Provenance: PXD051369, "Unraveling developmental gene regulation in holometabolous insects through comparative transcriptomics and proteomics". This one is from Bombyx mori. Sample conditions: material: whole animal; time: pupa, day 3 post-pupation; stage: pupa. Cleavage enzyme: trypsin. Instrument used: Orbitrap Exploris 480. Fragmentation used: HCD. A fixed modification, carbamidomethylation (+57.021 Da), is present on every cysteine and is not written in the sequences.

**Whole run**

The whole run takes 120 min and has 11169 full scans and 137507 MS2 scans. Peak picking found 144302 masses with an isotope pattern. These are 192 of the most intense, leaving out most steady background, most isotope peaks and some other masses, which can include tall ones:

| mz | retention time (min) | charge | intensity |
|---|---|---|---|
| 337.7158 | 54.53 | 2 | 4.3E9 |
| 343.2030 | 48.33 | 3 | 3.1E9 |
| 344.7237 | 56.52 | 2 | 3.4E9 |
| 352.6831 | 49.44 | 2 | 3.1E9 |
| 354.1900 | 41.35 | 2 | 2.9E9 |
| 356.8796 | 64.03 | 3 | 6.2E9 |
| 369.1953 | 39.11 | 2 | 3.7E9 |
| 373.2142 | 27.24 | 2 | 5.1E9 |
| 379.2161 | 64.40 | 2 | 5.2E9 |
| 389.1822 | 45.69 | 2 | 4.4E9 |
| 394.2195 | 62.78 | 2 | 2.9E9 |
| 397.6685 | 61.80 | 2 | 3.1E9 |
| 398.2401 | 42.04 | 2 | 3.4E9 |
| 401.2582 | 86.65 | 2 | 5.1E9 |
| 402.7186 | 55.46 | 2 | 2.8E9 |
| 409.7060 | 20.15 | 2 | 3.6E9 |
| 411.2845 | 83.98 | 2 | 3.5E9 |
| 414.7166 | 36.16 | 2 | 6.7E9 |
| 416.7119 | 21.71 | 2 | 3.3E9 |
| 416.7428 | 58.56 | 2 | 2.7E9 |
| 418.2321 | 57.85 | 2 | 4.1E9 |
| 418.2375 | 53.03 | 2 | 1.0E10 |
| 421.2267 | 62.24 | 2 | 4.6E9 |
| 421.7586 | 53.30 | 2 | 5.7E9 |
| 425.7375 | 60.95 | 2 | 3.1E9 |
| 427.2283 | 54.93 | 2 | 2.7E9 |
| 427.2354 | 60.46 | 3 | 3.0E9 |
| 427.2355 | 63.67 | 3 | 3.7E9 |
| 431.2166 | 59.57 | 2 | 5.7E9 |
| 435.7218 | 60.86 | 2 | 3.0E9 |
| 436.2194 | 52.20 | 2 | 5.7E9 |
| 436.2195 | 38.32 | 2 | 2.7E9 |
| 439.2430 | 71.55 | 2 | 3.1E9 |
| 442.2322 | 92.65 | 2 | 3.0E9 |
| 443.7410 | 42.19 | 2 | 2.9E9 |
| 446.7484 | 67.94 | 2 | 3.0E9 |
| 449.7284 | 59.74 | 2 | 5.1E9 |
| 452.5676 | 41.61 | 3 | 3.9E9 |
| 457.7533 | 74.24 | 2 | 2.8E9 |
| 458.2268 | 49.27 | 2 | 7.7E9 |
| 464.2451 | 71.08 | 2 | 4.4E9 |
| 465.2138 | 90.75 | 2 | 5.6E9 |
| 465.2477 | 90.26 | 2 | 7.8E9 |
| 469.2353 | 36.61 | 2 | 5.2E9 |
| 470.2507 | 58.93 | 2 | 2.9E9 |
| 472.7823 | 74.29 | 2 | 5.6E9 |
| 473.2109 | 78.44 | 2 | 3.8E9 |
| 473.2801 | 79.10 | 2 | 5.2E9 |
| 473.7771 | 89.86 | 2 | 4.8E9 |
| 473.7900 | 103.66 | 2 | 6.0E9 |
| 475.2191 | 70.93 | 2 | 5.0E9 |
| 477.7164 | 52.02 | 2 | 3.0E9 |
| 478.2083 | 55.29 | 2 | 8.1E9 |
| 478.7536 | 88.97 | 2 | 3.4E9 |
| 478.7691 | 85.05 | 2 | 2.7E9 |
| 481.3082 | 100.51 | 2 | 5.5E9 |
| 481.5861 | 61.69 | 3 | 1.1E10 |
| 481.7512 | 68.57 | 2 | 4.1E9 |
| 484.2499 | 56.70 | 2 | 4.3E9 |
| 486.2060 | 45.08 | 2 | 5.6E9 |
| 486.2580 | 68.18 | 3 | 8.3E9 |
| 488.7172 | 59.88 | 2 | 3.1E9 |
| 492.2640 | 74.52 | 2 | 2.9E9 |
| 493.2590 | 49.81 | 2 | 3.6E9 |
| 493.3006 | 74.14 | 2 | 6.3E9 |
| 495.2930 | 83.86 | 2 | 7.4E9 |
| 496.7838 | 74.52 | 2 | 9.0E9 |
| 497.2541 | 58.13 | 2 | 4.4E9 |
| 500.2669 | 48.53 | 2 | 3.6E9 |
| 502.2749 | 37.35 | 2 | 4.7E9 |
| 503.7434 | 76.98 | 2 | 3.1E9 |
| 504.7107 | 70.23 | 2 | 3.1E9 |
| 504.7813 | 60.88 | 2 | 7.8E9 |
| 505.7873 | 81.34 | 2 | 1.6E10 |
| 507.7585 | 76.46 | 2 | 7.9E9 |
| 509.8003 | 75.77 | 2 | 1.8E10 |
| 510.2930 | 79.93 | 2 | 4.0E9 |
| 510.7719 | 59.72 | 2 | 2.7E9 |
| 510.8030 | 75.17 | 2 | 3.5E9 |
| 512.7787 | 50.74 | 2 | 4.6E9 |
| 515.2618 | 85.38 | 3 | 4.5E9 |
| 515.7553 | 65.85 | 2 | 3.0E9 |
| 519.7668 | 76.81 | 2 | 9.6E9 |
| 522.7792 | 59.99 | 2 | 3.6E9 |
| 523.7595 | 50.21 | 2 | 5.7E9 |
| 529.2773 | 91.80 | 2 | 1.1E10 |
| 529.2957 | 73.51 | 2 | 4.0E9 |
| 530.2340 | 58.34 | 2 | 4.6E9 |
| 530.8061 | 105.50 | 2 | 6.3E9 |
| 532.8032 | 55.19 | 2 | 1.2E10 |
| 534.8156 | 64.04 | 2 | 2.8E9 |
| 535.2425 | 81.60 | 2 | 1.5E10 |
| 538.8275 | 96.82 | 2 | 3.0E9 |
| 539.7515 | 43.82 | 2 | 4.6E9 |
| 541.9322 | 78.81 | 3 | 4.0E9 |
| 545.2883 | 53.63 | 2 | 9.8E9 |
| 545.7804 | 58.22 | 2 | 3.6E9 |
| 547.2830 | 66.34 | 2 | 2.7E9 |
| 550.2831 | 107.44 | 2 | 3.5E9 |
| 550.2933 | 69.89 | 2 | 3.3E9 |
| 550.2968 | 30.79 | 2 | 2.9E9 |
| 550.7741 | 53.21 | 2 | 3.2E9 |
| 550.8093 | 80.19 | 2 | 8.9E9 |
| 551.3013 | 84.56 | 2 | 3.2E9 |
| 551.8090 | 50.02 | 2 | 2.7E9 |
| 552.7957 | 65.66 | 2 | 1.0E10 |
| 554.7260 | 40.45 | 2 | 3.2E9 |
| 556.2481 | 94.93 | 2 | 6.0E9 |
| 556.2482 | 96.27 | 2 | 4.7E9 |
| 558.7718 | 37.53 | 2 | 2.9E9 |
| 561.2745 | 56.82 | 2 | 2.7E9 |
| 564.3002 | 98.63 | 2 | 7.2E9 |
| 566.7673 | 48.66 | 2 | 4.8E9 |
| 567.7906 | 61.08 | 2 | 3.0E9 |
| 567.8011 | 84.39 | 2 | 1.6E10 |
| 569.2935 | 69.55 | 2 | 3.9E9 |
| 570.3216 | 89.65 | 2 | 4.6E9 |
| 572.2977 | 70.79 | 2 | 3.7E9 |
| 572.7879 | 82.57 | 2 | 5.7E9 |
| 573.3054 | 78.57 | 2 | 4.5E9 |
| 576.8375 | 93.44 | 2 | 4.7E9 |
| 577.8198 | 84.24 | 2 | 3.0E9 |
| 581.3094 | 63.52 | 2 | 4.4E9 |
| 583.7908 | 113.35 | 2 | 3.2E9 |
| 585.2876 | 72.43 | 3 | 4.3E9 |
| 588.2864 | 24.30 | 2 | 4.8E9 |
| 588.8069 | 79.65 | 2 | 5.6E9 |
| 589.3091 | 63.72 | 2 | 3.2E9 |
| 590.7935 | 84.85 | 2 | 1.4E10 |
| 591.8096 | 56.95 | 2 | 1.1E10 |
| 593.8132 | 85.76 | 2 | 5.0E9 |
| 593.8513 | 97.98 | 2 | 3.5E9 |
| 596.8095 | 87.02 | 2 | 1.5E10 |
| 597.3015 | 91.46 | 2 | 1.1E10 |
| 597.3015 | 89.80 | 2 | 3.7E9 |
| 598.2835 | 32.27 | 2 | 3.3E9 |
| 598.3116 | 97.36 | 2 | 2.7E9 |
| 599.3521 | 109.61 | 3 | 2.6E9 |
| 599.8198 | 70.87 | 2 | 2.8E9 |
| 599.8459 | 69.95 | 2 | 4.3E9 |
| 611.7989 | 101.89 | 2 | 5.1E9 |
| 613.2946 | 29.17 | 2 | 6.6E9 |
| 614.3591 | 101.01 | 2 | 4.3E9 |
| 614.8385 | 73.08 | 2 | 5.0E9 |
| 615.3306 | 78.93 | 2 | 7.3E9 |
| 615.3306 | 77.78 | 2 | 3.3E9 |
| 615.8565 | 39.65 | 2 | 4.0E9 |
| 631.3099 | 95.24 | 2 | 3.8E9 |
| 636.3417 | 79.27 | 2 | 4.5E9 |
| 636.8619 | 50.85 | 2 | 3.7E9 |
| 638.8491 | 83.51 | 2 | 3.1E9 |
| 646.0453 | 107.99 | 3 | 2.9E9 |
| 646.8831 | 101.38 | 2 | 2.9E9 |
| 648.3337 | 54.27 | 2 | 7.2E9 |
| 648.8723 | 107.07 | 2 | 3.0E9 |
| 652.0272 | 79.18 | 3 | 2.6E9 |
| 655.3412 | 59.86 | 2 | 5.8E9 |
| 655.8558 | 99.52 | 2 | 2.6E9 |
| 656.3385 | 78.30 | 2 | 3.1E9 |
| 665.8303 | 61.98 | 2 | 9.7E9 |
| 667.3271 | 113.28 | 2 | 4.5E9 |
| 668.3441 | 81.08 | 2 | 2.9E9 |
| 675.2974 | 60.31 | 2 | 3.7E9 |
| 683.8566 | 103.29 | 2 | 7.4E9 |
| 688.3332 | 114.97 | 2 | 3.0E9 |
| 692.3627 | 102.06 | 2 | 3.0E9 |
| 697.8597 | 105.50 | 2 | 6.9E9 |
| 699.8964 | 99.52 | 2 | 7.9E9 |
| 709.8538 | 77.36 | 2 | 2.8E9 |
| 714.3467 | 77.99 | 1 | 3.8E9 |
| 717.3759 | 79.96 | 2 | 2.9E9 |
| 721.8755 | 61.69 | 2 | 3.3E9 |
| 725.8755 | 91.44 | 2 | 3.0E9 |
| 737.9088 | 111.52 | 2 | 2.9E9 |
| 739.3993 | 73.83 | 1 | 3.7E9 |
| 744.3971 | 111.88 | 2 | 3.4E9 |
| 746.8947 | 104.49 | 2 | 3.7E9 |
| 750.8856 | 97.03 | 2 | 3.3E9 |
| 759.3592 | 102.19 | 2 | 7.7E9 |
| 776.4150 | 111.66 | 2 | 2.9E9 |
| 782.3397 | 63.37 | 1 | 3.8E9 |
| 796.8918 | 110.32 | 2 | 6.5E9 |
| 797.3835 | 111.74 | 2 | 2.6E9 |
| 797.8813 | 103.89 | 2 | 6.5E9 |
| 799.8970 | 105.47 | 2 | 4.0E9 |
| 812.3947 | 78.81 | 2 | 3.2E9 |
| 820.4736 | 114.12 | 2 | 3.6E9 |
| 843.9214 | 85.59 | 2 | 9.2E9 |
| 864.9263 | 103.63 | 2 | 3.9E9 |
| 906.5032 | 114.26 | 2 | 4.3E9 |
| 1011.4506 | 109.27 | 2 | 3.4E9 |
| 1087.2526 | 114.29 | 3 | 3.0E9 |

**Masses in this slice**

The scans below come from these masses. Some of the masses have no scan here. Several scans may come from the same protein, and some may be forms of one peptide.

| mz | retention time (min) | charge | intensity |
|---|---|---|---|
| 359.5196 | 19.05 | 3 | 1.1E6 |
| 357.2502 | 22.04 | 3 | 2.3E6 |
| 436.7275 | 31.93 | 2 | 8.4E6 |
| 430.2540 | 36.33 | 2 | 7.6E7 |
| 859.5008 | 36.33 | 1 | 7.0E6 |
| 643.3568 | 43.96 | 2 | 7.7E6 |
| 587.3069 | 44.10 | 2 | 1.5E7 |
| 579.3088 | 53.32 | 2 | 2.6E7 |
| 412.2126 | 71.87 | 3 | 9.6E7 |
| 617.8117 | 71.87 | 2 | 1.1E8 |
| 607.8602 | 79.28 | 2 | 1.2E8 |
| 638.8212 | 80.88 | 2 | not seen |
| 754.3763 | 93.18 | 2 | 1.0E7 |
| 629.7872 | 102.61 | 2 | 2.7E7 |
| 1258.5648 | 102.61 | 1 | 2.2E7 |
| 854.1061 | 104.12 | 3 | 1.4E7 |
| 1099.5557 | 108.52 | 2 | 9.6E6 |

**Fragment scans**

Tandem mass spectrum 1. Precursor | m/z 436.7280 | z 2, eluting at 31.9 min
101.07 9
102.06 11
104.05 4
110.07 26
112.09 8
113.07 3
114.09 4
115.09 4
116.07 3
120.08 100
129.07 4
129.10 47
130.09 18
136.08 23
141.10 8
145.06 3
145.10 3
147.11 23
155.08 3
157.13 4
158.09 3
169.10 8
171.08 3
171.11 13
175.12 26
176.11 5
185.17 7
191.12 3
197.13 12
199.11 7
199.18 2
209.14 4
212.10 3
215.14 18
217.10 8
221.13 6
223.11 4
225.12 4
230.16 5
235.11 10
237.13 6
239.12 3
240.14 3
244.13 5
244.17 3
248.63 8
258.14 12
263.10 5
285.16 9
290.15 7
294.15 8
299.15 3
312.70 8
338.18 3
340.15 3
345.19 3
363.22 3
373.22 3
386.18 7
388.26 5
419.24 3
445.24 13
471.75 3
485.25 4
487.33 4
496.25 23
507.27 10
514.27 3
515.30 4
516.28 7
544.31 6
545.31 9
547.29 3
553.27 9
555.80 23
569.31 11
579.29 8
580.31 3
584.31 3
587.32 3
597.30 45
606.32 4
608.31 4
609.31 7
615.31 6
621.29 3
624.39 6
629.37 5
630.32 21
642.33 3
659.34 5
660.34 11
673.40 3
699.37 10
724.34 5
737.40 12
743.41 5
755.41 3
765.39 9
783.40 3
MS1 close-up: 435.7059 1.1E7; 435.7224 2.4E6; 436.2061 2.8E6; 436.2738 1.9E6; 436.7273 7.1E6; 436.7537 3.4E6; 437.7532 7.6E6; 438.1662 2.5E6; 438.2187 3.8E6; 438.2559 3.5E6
Candidate: ELDRTPAA [0.95]
Protein: Syndecan binding protein (732879, Q1HQB3)
Ions assigned: 597.30 = b5-H2O, 496.25 = b4-H2O, 630.32 = y6, 215.14 = a2, 258.14 = y3, 102.06 = a1, 765.39 = b7-H2O, 112.09 = Imm-R-NH3, 248.63 = b4-H2O²⁺, 615.31 = b5, 743.41 = y7, 515.30 = y5, 225.12 = b2-H2O, 514.27 = b4, 755.41 = a7, 240.14 = y3-H2O, 587.32 = a5, 340.15 = b3-H2O, 783.40 = b7, 299.15 = b5-H2O²⁺

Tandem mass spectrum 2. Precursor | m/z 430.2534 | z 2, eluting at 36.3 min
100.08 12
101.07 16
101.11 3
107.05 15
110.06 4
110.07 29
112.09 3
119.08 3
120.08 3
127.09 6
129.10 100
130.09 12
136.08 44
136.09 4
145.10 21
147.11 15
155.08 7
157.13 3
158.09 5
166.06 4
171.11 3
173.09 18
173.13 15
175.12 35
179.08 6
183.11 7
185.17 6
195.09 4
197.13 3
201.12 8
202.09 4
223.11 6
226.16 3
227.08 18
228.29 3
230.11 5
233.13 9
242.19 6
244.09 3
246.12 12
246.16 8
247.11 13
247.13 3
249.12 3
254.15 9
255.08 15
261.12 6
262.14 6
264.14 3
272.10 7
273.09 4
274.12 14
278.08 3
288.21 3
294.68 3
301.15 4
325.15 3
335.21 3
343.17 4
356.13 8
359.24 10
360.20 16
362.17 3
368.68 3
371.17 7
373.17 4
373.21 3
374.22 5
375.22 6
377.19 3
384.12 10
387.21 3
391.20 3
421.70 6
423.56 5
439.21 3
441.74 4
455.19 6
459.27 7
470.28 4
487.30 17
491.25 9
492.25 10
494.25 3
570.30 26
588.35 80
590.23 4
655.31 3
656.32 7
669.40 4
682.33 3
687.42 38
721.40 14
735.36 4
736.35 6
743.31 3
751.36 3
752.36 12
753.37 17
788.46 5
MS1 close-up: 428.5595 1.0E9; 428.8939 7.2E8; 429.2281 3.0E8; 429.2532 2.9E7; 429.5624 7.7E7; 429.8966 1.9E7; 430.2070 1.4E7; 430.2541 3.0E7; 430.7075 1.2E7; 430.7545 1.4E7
Candidate: ATVTQAIR [0.99]
Protein: Syndecan binding protein (732879, Q1HQB3)
Ions assigned: 588.35 = y5, 687.42 = y6, 175.12 = y1, 145.10 = a2, 173.09 = b2, 487.30 = y4, 101.07 = Imm-Q, 359.24 = y3, 254.15 = b3-H2O, 155.08 = b2-H2O, 158.09 = y1-NH3, 788.46 = y7, 301.15 = internal-TQA, 669.40 = y6-H2O, 470.28 = y4-NH3, 294.68 = y5²⁺, 112.09 = Imm-R-NH3, 373.21 = b4, 288.21 = y2, 335.21 = y6-H2O²⁺

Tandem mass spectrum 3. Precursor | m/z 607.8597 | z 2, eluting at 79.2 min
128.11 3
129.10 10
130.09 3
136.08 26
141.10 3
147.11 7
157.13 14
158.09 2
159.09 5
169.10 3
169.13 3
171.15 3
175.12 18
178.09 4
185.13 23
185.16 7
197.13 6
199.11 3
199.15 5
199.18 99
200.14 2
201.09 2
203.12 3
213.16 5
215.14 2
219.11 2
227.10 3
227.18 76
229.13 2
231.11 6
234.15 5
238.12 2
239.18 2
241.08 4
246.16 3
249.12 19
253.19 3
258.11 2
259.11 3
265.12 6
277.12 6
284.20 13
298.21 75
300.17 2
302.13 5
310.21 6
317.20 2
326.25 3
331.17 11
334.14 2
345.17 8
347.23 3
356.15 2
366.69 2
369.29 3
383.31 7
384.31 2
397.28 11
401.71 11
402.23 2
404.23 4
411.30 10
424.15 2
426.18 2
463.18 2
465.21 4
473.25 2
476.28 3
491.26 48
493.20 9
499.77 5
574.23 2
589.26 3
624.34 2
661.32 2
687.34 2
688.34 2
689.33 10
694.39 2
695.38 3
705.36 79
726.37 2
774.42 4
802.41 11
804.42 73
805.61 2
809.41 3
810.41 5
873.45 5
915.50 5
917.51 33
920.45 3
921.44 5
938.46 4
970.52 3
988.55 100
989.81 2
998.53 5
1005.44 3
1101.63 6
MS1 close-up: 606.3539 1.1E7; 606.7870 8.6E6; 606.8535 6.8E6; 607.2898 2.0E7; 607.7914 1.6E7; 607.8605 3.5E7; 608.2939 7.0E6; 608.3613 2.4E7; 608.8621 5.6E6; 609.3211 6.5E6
Candidate: IIALVVDSSAAR [0.99]
Protein: Syndecan binding protein (732879, Q1HQB3)
Ions assigned: 988.55 = y10, 199.18 = a2, 705.36 = y7, 227.18 = b2, 298.21 = b3, 804.42 = y8, 491.26 = y5, 917.51 = y9, 185.13 = internal-IA, 175.12 = y1, 157.13 = internal-IA-CO, 284.20 = internal-ALV, 397.28 = internal-IALV, 411.30 = b4, 1101.63 = y11, 302.13 = internal-VDS, 213.16 = internal-LV, 404.23 = y4, 589.26 = y6-NH3, 246.16 = y2, 158.09 = y1-NH3, 229.13 = y2-NH3, 300.17 = y3-NH3, 473.25 = y5-H2O, 687.34 = y7-H2O, 317.20 = y3

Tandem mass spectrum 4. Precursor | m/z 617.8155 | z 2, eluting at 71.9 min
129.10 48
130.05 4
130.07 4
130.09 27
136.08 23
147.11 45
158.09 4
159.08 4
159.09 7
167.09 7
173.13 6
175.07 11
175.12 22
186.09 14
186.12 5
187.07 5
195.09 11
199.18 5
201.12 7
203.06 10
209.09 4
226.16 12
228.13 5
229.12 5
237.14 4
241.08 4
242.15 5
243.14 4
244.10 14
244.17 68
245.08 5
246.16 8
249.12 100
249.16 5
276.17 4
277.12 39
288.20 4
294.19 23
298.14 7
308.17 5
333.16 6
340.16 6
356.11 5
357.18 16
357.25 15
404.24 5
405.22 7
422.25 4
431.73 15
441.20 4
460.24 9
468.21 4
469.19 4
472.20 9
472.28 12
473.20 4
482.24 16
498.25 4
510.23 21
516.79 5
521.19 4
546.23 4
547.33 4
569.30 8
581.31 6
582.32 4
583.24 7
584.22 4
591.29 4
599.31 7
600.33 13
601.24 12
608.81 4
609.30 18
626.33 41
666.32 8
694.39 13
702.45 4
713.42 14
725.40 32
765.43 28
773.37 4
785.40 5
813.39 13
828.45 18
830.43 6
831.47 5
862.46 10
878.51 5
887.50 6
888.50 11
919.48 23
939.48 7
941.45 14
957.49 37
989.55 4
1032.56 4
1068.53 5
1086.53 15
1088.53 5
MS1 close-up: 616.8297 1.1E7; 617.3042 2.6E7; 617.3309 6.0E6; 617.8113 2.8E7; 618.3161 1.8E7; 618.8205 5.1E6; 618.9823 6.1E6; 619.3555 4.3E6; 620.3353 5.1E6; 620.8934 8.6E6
Candidate: DSLGHVGFQFK [0.99]
Protein: Syndecan binding protein (732879, Q1HQB3)
Ions assigned: 129.10 = y1-H2O, 147.11 = y1, 626.33 = y5, 725.40 = y6, 130.09 = y1-NH3, 294.19 = y2, 919.48 = y8, 510.23 = b5, 609.30 = b6, 482.24 = a5, 431.73 = y7²⁺, 941.45 = b9, 813.39 = b8, 175.07 = a2, 862.46 = y7, 203.06 = b2, 666.32 = b7, 298.14 = b3-H2O, 405.22 = y3-NH3, 333.16 = internal-GFQ, 581.31 = a6, 308.17 = internal-LGH, 1088.53 = b10, 516.79 = y9²⁺, 785.40 = a8, 591.29 = b6-H2O, 276.17 = y2-H2O, 1032.56 = y9, 422.25 = y3, 608.81 = p-H2O²⁺
Further peaks fit a co-eluting peptide: FEEDLQDLPK (2+), giving 244.17 = y2, 277.12 = b2, 357.25 = y3, 472.28 = y4, 521.19 = b4, 600.33 = y5, 713.42 = y6, 828.45 = y7, 957.49 = y8, 1086.53 = y9

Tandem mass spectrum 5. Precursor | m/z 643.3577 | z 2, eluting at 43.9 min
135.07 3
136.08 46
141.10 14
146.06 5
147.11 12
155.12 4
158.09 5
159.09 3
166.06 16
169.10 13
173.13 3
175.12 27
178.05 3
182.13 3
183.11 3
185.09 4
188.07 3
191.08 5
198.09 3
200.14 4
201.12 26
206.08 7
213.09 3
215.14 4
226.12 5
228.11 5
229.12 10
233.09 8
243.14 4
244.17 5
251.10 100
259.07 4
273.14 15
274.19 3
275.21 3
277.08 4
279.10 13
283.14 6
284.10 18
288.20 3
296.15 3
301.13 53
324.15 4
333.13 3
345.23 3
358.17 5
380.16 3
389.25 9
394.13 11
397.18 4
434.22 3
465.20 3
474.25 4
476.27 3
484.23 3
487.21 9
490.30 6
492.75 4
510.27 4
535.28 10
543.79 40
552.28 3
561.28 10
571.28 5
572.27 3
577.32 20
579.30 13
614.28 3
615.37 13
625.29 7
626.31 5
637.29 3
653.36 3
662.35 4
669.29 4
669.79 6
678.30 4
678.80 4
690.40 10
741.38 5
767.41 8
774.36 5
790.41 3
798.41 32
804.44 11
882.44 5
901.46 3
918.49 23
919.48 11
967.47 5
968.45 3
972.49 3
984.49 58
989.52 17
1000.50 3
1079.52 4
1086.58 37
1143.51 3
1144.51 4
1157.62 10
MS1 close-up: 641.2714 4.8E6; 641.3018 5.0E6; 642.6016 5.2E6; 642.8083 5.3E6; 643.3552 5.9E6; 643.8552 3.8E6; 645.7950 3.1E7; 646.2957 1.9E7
Candidate: KAPANNITMAVR [0.99]
Protein: Syndecan binding protein (732879, Q1HQB3)
Ions assigned: 543.79 = y10²⁺, 1086.58 = y10, 175.12 = y1, 918.49 = y8, 577.32 = y5, 989.52 = y9, 579.30 = y11²⁺, 804.44 = y7, 1157.62 = y11, 535.28 = y10-NH3²⁺, 690.40 = y6, 158.09 = y1-NH3, 397.18 = internal-PANN, 510.27 = internal-PANNI, 200.14 = b2, 274.19 = y2, 901.46 = y8-NH3, 476.27 = y4, 183.11 = b2-NH3, 182.13 = b2-H2O, 972.49 = y9-NH3, 345.23 = y3
Further peaks fit a co-eluting peptide: DYDIEM[+15.9949]NM[+15.9949]DNYTNKK (3+), giving 147.11 = y1, 275.21 = y2, 279.10 = b2, 389.25 = y3, 394.13 = b3, 490.30 = y4, 653.36 = y5, 767.41 = y6, 1143.51 = y9

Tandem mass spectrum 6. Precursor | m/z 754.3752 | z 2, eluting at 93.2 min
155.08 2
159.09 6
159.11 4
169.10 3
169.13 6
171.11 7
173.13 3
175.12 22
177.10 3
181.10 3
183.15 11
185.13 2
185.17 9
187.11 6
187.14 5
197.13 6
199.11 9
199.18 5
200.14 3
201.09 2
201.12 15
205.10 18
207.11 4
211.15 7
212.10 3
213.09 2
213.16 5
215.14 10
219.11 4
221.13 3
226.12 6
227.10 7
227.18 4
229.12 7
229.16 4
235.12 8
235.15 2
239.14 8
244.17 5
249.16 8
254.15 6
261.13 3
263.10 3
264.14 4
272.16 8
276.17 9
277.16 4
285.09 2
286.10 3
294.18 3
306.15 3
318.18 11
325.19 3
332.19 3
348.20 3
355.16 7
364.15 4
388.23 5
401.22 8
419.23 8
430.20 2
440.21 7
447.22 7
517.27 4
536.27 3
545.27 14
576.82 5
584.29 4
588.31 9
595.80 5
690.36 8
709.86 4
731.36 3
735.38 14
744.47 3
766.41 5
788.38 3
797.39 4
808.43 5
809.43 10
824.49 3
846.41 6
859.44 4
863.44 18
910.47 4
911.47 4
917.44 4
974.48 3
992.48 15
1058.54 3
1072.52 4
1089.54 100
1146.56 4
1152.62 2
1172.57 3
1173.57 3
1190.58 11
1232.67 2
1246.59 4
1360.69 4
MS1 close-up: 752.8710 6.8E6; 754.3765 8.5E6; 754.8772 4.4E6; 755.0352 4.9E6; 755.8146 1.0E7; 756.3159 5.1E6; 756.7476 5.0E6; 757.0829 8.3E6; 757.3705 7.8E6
Candidate: FGLTPEQFAENVR [0.90]
Protein: Transcription elongation factor spt6 (A0A8R2QYG2)
Ions assigned: 1089.54 = y9, 175.12 = y1, 863.44 = y7, 205.10 = b2, 992.48 = y8, 735.38 = y6, 545.27 = y9²⁺, 318.18 = b3, 1190.58 = y10, 215.14 = internal-LT, 588.31 = y5, 199.11 = internal-TP, 419.23 = b4, 272.16 = internal-GLT, 401.22 = b4-H2O, 227.10 = internal-PE, 355.16 = internal-PEQ, 171.11 = internal-GL, 197.13 = internal-LT-H2O, 254.15 = internal-GLT-H2O, 846.41 = y7-NH3, 187.14 = internal-LT-CO, 595.80 = y10²⁺, 388.23 = y3, 219.11 = internal-FA, 517.27 = y4, 1072.52 = y9-NH3, 1360.69 = y12, 536.27 = y9-H2O²⁺, 1173.57 = y10-H2O iso1, 177.10 = a2, 181.10 = internal-TP-H2O, 1172.57 = y10-H2O, 201.09 = internal-AE

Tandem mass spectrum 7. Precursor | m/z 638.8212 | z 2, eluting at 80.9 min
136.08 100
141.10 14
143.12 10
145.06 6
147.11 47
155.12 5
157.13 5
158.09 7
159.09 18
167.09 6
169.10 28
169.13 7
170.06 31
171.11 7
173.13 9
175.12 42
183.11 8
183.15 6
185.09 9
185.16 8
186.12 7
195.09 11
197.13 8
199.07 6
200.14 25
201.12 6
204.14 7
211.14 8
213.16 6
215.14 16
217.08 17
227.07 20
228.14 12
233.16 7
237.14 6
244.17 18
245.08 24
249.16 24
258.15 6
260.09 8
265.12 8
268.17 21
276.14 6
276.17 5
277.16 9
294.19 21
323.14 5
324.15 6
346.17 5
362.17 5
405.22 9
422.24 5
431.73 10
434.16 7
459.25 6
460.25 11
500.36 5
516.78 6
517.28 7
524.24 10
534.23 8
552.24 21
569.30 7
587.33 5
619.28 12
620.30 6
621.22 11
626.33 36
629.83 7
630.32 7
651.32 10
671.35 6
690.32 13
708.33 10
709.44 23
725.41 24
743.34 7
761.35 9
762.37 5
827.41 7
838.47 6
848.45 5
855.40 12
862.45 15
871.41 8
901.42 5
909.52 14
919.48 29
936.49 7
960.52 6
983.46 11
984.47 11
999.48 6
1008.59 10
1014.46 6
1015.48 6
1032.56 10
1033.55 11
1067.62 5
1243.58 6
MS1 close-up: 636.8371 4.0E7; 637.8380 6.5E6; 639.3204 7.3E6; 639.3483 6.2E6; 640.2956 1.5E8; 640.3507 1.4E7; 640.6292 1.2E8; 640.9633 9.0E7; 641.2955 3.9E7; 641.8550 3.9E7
Relative to scan 4, the neutral mass is about 42.01 Da heavier. Recurring here: that scan's y3, y5, y6, y7, y7²⁺, y8, y9 and y9²⁺. Moved by the same mass: that scan's b2 to 245.08, b5 to 552.24, b6 to 651.32, b7 to 708.33, b8 to 855.40.
Candidate: [+42.0106]-DSLGHVGFQFK [0.85]
Protein: Syndecan binding protein (732879, Q1HQB3)
Ions assigned: 147.11 = y1, 626.33 = y5, 919.48 = y8, 725.41 = y6, 245.08 = b2, 294.19 = y2, 552.24 = b5, 227.07 = b2-H2O, 217.08 = a2, 862.45 = y7, 690.32 = b7-H2O, 855.40 = b8, 984.47 = b9 iso1, 983.46 = b9, 460.25 = y8²⁺, 1032.56 = y9, 524.24 = a5, 651.32 = b6, 708.33 = b7, 431.73 = y7²⁺, 277.16 = y2-NH3, 405.22 = y3-NH3, 534.23 = b5-H2O, 630.32 = p-H2O²⁺ iso1, 629.83 = p-H2O²⁺, 517.28 = y9²⁺ iso1, 569.30 = y4, 827.41 = a8, 516.78 = y9²⁺, 258.15 = internal-SLG, 422.24 = y3, 276.17 = y2-H2O

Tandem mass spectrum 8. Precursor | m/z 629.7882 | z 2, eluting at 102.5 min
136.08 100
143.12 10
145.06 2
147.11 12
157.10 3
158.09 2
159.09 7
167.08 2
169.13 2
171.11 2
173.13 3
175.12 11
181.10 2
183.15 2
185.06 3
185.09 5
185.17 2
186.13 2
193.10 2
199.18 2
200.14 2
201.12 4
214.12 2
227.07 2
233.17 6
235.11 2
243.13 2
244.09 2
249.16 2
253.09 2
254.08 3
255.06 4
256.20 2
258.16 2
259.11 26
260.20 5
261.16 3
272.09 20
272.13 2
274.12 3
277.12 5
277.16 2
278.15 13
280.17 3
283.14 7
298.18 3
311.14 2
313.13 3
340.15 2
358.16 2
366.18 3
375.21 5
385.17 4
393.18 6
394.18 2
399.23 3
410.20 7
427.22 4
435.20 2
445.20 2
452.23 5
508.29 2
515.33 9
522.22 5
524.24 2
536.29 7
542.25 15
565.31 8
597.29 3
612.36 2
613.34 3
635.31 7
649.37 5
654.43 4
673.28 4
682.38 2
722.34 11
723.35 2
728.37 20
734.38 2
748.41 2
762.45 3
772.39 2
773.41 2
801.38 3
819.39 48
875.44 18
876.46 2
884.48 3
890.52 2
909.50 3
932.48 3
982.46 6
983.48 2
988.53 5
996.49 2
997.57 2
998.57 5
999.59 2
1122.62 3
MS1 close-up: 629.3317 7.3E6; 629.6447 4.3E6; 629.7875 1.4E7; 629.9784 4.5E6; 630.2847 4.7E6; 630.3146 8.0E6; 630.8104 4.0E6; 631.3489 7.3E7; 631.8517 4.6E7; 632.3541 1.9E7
Candidate: [+42.0106]-SFYPSLEDMK [0.99]
Protein: Syndecan binding protein (732879, Q1HQB3)
Ions assigned: 136.08 = Imm-Y, 819.39 = y7, 259.11 = b2-H2O, 542.25 = internal-PSLED, 278.15 = y2, 147.11 = y1, 722.34 = y6, 410.20 = y7²⁺, 283.14 = internal-FY-CO, 635.31 = y5, 393.18 = y3, 982.46 = y8, 522.22 = y4, 185.09 = internal-PS, 277.12 = b2, 201.12 = internal-SL, 673.28 = internal-PSLEDM, 801.38 = y7-H2O, 157.10 = internal-PS-CO, 298.18 = internal-PSL, 280.17 = internal-PSL-H2O, 173.13 = internal-SL-CO, 358.16 = internal-LED, 167.08 = internal-PS-H2O, 311.14 = internal-FY, 340.15 = internal-LED-H2O, 445.20 = internal-SLED, 243.13 = internal-LE

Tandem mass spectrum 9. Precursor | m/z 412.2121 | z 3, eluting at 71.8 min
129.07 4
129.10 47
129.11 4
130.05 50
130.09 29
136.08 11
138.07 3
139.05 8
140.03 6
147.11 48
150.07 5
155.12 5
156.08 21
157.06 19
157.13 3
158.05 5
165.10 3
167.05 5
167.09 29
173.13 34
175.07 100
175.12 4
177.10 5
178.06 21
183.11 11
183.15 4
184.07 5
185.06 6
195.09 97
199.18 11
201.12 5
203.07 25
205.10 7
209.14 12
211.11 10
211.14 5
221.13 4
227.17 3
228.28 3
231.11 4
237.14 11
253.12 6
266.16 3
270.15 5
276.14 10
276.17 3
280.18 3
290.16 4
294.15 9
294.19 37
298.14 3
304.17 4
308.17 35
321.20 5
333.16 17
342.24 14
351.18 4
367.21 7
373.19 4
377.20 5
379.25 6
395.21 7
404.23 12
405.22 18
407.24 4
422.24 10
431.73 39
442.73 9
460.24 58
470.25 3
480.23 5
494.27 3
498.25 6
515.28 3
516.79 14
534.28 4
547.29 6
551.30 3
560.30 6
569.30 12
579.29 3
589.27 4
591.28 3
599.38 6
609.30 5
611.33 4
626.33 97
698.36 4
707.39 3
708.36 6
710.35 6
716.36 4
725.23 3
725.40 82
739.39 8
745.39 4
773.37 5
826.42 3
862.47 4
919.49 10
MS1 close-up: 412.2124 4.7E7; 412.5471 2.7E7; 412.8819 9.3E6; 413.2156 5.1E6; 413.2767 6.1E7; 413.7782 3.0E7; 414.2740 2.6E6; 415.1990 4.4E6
Same neutral mass as scan 4, in a different charge state and at about the same time. Shared peaks include scan 4's y1, y3, y5, y6, y7, y7²⁺, y8 and y9²⁺.
Candidate: DSLGHVGFQFK [0.99]
Protein: Syndecan binding protein (732879, Q1HQB3)
Ions assigned: 175.07 = a2, 195.09 = internal-GH, 626.33 = y5, 725.40 = y6, 460.24 = y8²⁺, 147.11 = y1, 129.10 = y1-H2O, 431.73 = y7²⁺, 308.17 = internal-LGH, 173.13 = internal-SL-CO, 130.09 = y1-NH3, 167.09 = internal-GH-CO, 203.07 = b2, 405.22 = y3-NH3, 333.16 = internal-GFQ, 516.79 = y9²⁺, 209.14 = internal-HV-CO, 404.23 = y3-H2O, 569.30 = y4, 237.14 = internal-HV, 183.11 = internal-SL-H2O, 422.24 = y3, 276.14 = internal-FQ, 919.49 = y8, 205.10 = internal-GF, 395.21 = internal-SLGH, 560.30 = y10²⁺, 185.06 = b2-H2O, 201.12 = internal-SL, 609.30 = b6, 480.23 = internal-GFQF, 177.10 = internal-GF-CO, 407.24 = internal-LGHV, 304.17 = internal-VGF, 351.18 = internal-GHVG, 862.47 = y7, 551.30 = y10-H2O²⁺, 298.14 = b3-H2O

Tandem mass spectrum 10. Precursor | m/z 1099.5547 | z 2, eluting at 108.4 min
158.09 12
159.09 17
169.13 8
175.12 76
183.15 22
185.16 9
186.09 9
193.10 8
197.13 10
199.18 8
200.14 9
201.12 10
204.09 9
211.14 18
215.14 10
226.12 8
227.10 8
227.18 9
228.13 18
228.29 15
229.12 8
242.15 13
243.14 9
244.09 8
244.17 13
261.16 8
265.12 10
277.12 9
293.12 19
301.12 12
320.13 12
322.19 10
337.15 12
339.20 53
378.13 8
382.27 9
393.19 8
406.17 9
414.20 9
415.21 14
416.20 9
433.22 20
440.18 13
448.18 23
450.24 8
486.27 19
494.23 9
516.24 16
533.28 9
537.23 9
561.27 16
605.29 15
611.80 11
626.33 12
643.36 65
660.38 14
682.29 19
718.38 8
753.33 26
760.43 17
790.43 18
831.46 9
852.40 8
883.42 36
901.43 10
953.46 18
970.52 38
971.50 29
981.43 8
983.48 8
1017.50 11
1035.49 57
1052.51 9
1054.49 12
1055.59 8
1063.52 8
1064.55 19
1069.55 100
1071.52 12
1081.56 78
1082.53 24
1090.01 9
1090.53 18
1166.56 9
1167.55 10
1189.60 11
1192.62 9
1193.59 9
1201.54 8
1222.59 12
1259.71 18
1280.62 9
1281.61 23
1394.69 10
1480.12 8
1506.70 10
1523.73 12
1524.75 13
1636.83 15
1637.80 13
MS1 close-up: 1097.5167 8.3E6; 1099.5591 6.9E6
Candidate: FGDQILEIN[+0.9840]NVTVAGMTMDK selected as M+1 [0.60] or FGDQILEINN[+0.9840]VTVAGMTMDK selected as M+1 [0.20] or FGDQILEINNVTVAGMTMDK selected as M+2 [0.05]
A deamidated peptide is hard to tell from a heavier isotope of the unmodified one.
Protein: Syndecan binding protein (732879, Q1HQB3)
Ions assigned (top candidate): 1035.49 = y10-NH3, 753.33 = y7, 448.18 = b4, 1281.61 = y12, 682.29 = y6, 953.46 = y9, 1090.53 = p-NH3²⁺, 561.27 = b5, 320.13 = b3, 1523.73 = y14, 1394.69 = y13, 1506.70 = y14-NH3, 1167.55 = y11 iso1, 533.28 = a5, 494.23 = y4, 1090.01 = p-H2O²⁺, 1052.51 = y10, 1166.56 = y11, 852.40 = y8

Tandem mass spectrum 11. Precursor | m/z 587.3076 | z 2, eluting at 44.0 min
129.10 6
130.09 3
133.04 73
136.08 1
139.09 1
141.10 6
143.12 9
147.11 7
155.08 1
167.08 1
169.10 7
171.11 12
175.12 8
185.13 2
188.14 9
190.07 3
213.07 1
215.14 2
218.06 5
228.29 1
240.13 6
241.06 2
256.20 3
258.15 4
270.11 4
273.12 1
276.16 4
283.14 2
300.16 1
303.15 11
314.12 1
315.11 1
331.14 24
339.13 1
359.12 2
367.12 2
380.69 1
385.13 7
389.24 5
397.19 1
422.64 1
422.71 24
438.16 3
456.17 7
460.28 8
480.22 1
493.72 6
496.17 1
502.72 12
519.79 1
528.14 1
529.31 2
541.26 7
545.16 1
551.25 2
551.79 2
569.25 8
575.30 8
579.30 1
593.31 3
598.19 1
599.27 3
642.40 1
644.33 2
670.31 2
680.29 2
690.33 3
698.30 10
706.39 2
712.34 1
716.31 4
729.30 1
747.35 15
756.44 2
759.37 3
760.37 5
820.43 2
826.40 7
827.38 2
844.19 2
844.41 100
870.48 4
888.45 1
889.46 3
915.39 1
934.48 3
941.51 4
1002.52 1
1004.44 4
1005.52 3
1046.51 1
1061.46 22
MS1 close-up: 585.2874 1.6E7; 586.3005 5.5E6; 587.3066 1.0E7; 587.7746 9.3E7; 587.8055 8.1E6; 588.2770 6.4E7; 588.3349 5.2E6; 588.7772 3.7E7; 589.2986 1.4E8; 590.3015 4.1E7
Candidate: APANNITM[+15.9949]AVR [0.90]
Protein: Syndecan binding protein (732879, Q1HQB3)
Ions assigned: 175.12 = y1, 575.30 = y5-H2O, 169.10 = b2, 141.10 = a2, 240.13 = b3, 870.48 = y8-CH4SO, 593.31 = y5, 1005.52 = y9, 934.48 = y8, 529.31 = y5-CH4SO, 756.44 = y7-CH4SO, 820.43 = y7, 706.39 = y6, 551.79 = y10²⁺, 642.40 = y6-CH4SO, 519.79 = y10-CH4SO²⁺
Further peaks fit a co-eluting peptide: IGCPGDDALEK (2+), giving 147.11 = y1, 171.11 = b2, 276.16 = y2, 331.14 = b3, 389.24 = y3, 460.28 = y4, 690.33 = y6, 747.35 = y7, 844.41 = y8, 1004.44 = y9, 1061.46 = y10

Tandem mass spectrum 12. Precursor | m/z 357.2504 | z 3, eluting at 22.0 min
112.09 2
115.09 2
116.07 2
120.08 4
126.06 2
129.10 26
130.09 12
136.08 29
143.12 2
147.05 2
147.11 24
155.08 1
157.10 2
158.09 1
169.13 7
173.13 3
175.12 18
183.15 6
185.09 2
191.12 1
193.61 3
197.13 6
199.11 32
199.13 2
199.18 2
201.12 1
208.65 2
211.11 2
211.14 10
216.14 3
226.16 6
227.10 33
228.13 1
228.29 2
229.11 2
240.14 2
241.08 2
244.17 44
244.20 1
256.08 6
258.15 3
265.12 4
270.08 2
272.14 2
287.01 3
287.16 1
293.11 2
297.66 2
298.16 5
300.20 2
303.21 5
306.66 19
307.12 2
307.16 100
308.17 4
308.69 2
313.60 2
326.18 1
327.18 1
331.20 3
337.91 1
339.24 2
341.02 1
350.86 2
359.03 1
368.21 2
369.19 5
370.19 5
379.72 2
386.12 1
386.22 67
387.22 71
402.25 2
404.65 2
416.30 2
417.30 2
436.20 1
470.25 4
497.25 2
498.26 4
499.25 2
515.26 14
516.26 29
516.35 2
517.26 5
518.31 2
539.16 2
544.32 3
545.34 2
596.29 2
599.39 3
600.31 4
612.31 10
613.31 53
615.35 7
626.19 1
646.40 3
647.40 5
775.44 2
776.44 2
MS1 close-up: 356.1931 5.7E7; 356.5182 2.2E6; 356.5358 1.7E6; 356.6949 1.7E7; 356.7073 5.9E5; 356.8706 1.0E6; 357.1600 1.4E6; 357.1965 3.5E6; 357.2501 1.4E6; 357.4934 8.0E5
Candidate: unknown

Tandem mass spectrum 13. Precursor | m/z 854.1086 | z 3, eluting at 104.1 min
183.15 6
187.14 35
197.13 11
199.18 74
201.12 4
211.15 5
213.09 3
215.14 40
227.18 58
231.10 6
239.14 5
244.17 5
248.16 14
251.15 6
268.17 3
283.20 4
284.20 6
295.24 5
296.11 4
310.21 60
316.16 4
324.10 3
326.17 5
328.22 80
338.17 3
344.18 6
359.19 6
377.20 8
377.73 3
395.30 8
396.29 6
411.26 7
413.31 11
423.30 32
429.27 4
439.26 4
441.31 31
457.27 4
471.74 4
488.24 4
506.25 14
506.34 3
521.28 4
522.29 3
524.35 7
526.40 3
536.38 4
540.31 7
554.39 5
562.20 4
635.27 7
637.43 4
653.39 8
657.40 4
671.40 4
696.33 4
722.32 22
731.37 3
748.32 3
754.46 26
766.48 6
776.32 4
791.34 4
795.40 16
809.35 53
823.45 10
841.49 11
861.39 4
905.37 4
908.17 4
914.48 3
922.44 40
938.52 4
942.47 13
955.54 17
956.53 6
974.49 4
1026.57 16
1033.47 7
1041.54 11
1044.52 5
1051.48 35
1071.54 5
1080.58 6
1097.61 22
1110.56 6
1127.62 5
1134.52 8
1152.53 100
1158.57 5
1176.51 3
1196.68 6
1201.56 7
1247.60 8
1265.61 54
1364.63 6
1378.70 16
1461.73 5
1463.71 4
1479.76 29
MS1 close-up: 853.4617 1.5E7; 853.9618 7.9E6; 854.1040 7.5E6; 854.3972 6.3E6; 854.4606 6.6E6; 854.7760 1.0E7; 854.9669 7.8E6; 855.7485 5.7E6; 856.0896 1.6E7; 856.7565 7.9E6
Candidate: LHSVDSGVFVCYVAANSPGALAGLR [0.99]
Protein: Syndecan binding protein (732879, Q1HQB3)
Ions assigned: 754.46 = y8, 1097.61 = y12, 955.54 = y10, 1026.57 = y11, 795.40 = b8, 942.47 = b9, 841.49 = y9, 1041.54 = b10, 1201.56 = b11, 540.31 = y12-H2O²⁺, 1080.58 = y12-NH3, 251.15 = b2, 1196.68 = y13, 1364.63 = b12, 938.52 = y10-NH3, 521.28 = b10²⁺, 471.74 = b9²⁺, 1463.71 = b13, 696.33 = b7, 657.40 = y7, 377.73 = y8²⁺
Further peaks fit a co-eluting peptide: LITLLTEISSEEETK (2+), giving 227.18 = b2, 248.16 = y2, 328.22 = b3, 377.20 = y3, 441.31 = b4, 506.25 = y4, 554.39 = b5, 722.32 = y6, 809.35 = y7, 922.44 = y8, 1051.48 = y9, 1152.53 = y10, 1265.61 = y11, 1378.70 = y12, 1479.76 = y13

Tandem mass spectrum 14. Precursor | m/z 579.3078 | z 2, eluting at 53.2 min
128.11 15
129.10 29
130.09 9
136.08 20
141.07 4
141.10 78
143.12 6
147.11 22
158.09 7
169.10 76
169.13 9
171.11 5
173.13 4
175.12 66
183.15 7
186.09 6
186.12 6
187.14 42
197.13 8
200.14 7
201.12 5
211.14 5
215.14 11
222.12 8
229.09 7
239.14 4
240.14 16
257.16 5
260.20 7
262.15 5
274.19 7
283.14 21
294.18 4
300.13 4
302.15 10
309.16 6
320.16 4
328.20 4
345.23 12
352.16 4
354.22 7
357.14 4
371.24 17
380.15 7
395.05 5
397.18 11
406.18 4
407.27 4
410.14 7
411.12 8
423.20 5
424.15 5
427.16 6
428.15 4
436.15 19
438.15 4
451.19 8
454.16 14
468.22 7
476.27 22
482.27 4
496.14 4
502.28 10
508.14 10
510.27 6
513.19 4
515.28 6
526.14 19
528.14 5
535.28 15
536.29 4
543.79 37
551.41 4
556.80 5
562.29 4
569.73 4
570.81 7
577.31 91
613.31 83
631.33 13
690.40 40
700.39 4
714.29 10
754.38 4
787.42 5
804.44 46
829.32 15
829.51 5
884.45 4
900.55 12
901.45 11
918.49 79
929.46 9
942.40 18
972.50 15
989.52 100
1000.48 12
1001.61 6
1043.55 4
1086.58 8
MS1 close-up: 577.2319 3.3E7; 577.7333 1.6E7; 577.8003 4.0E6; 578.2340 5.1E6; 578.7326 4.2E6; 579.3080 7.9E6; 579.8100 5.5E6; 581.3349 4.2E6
Relative to scan 11, the neutral mass is about 16.00 Da lighter. Shared peaks include scan 11's b2, b3 and y1. Moved by the same mass: scan 11's y5 to 577.31, y6 to 690.40, y7 to 804.44, y8 to 918.49, y9 to 989.52.
Candidate: APANNITMAVR [0.99]
Protein: Syndecan binding protein (732879, Q1HQB3)
Ions assigned: 989.52 = y9, 577.31 = y5, 918.49 = y8, 141.10 = a2, 169.10 = b2, 175.12 = y1, 804.44 = y7, 187.14 = internal-IT-CO, 690.40 = y6, 543.79 = y10²⁺, 476.27 = y4, 283.14 = internal-PAN, 240.14 = b3, 972.50 = y9-NH3, 535.28 = y10-NH3²⁺, 345.23 = y3, 901.45 = y8-NH3, 397.18 = internal-PANN, 215.14 = internal-IT, 302.15 = internal-MAV, 222.12 = b3-H2O, 451.19 = b5-NH3, 1086.58 = y10, 197.13 = internal-IT-H2O, 158.09 = y1-NH3, 229.09 = internal-NN, 274.19 = y2, 468.22 = b5, 186.09 = internal-AN, 143.12 = internal-AV-CO, 510.27 = internal-PANNI, 787.42 = y7-NH3, 171.11 = internal-AV, 257.16 = y2-NH3, 300.13 = internal-ANN, 328.20 = y3-NH3

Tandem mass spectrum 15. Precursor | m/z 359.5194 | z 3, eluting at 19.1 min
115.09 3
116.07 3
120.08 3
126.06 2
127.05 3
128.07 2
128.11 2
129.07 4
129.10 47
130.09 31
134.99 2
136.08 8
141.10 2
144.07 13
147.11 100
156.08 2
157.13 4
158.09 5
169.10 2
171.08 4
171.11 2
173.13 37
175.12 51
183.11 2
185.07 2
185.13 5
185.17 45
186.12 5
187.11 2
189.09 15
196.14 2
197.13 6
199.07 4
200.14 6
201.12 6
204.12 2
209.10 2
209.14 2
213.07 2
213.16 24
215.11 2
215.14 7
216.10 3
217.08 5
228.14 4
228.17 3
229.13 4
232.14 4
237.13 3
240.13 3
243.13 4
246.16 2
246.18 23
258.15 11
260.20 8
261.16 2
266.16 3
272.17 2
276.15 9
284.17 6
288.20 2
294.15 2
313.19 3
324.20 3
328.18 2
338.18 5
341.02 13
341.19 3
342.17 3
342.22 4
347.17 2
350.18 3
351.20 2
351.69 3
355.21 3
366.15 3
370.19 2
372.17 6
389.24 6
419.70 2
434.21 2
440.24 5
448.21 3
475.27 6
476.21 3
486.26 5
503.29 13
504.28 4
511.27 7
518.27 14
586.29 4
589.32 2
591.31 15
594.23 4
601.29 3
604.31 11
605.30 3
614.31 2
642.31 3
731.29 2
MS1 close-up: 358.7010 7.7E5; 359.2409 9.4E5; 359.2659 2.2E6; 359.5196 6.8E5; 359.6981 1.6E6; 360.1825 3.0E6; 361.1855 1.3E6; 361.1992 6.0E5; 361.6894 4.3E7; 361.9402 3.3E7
Candidate: HVTPMAGHAR [0.85] or LERCELEK [0.05]
More than one sequence is compatible with the scan.
Protein: Transcription elongation factor spt6 (A0A8R2QYG2)
Ions assigned (top candidate): 175.12 = y1, 511.27 = y5, 158.09 = y1-NH3, 338.18 = b3, 440.24 = y4, 229.13 = y2-NH3, 237.13 = b2, 642.31 = y6, 246.16 = y2, 209.14 = a2

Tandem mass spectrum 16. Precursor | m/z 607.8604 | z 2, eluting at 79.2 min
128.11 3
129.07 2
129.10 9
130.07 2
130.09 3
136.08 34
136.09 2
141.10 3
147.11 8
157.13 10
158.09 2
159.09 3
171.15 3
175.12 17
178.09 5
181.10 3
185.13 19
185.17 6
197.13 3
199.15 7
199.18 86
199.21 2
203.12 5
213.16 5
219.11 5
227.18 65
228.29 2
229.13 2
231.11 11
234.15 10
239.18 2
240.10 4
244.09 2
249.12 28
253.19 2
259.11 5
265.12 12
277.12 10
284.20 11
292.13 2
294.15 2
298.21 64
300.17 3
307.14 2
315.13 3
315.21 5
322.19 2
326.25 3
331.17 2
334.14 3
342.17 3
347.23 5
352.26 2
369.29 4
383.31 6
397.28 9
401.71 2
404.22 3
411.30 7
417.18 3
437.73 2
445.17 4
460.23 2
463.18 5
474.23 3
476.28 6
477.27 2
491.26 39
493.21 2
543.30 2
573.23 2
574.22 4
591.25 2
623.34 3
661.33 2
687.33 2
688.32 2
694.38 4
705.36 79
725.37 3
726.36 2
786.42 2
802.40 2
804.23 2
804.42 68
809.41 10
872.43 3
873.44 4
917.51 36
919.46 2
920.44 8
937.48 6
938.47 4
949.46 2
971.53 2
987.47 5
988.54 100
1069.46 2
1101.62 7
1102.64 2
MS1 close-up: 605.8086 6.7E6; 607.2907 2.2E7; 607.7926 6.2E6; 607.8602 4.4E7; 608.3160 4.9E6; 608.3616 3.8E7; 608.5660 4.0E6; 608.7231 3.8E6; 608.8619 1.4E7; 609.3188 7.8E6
The same precursor as scan 3 and at about the same time. Shared peaks include scan 3's y1, y4, y5, y7, y8, y9, y10 and y11.
Candidate: IIALVVDSSAAR [0.99]
Protein: Syndecan binding protein (732879, Q1HQB3)
Ions assigned: 988.54 = y10, 199.18 = a2, 705.36 = y7, 804.42 = y8, 227.18 = b2, 298.21 = b3, 491.26 = y5, 917.51 = y9, 185.13 = internal-IA, 175.12 = y1, 284.20 = internal-ALV, 157.13 = internal-IA-CO, 397.28 = internal-IALV, 411.30 = b4, 1101.62 = y11, 185.17 = internal-LV-CO, 213.16 = internal-LV, 404.22 = y4, 300.17 = y3-NH3, 474.23 = y5-NH3, 158.09 = y1-NH3, 229.13 = y2-NH3, 786.42 = y8-H2O, 688.32 = y7-NH3

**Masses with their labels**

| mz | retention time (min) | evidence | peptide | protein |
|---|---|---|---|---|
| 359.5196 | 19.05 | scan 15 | HVTPMAGHAR | Transcription elongation factor spt6 (A0A8R2QYG2) |
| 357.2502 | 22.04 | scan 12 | unknown | - |
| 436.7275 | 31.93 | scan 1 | ELDRTPAA | Syndecan binding protein (Q1HQB3) |
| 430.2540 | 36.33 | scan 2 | ATVTQAIR | Syndecan binding protein (Q1HQB3) |
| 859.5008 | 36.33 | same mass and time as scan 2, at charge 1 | ATVTQAIR | Syndecan binding protein (Q1HQB3) |
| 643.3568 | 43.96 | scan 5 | KAPANNITMAVR | Syndecan binding protein (Q1HQB3) |
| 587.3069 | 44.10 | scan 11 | APANNITM[+15.9949]AVR | Syndecan binding protein (Q1HQB3) |
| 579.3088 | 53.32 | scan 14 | APANNITMAVR | Syndecan binding protein (Q1HQB3) |
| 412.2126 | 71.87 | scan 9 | DSLGHVGFQFK | Syndecan binding protein (Q1HQB3) |
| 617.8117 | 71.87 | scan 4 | DSLGHVGFQFK | Syndecan binding protein (Q1HQB3) |
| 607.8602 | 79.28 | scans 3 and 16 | IIALVVDSSAAR | Syndecan binding protein (Q1HQB3) |
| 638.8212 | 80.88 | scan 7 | [+42.0106]-DSLGHVGFQFK | Syndecan binding protein (Q1HQB3) |
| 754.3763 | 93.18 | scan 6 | FGLTPEQFAENVR | Transcription elongation factor spt6 (A0A8R2QYG2) |
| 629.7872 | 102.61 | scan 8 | [+42.0106]-SFYPSLEDMK | Syndecan binding protein (Q1HQB3) |
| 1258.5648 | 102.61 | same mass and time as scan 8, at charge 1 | [+42.0106]-SFYPSLEDMK | Syndecan binding protein (Q1HQB3) |
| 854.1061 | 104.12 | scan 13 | LHSVDSGVFVCYVAANSPGALAGLR | Syndecan binding protein (Q1HQB3) |
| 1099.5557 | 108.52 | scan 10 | FGDQILEIN[+0.9840]NVTVAGMTMDK selected as M+1 (uncertain) | Syndecan binding protein (Q1HQB3) |

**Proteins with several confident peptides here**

- Scans 1, 2, 3, 4, 5, 7, 8, 9, 10, 11, 13, 14 and 16: 9 peptides of Syndecan binding protein (732879, Q1HQB3). These scans cover residues 2-11, 96-103, 119-163, 170-181, 194-204, 208-219 and 279-286 of its 286 residues.
- Scans 6 and 15: 2 peptides of Transcription elongation factor spt6 (A0A8R2QYG2). These scans cover residues 547-559 and 1414-1423 of its 1727 residues.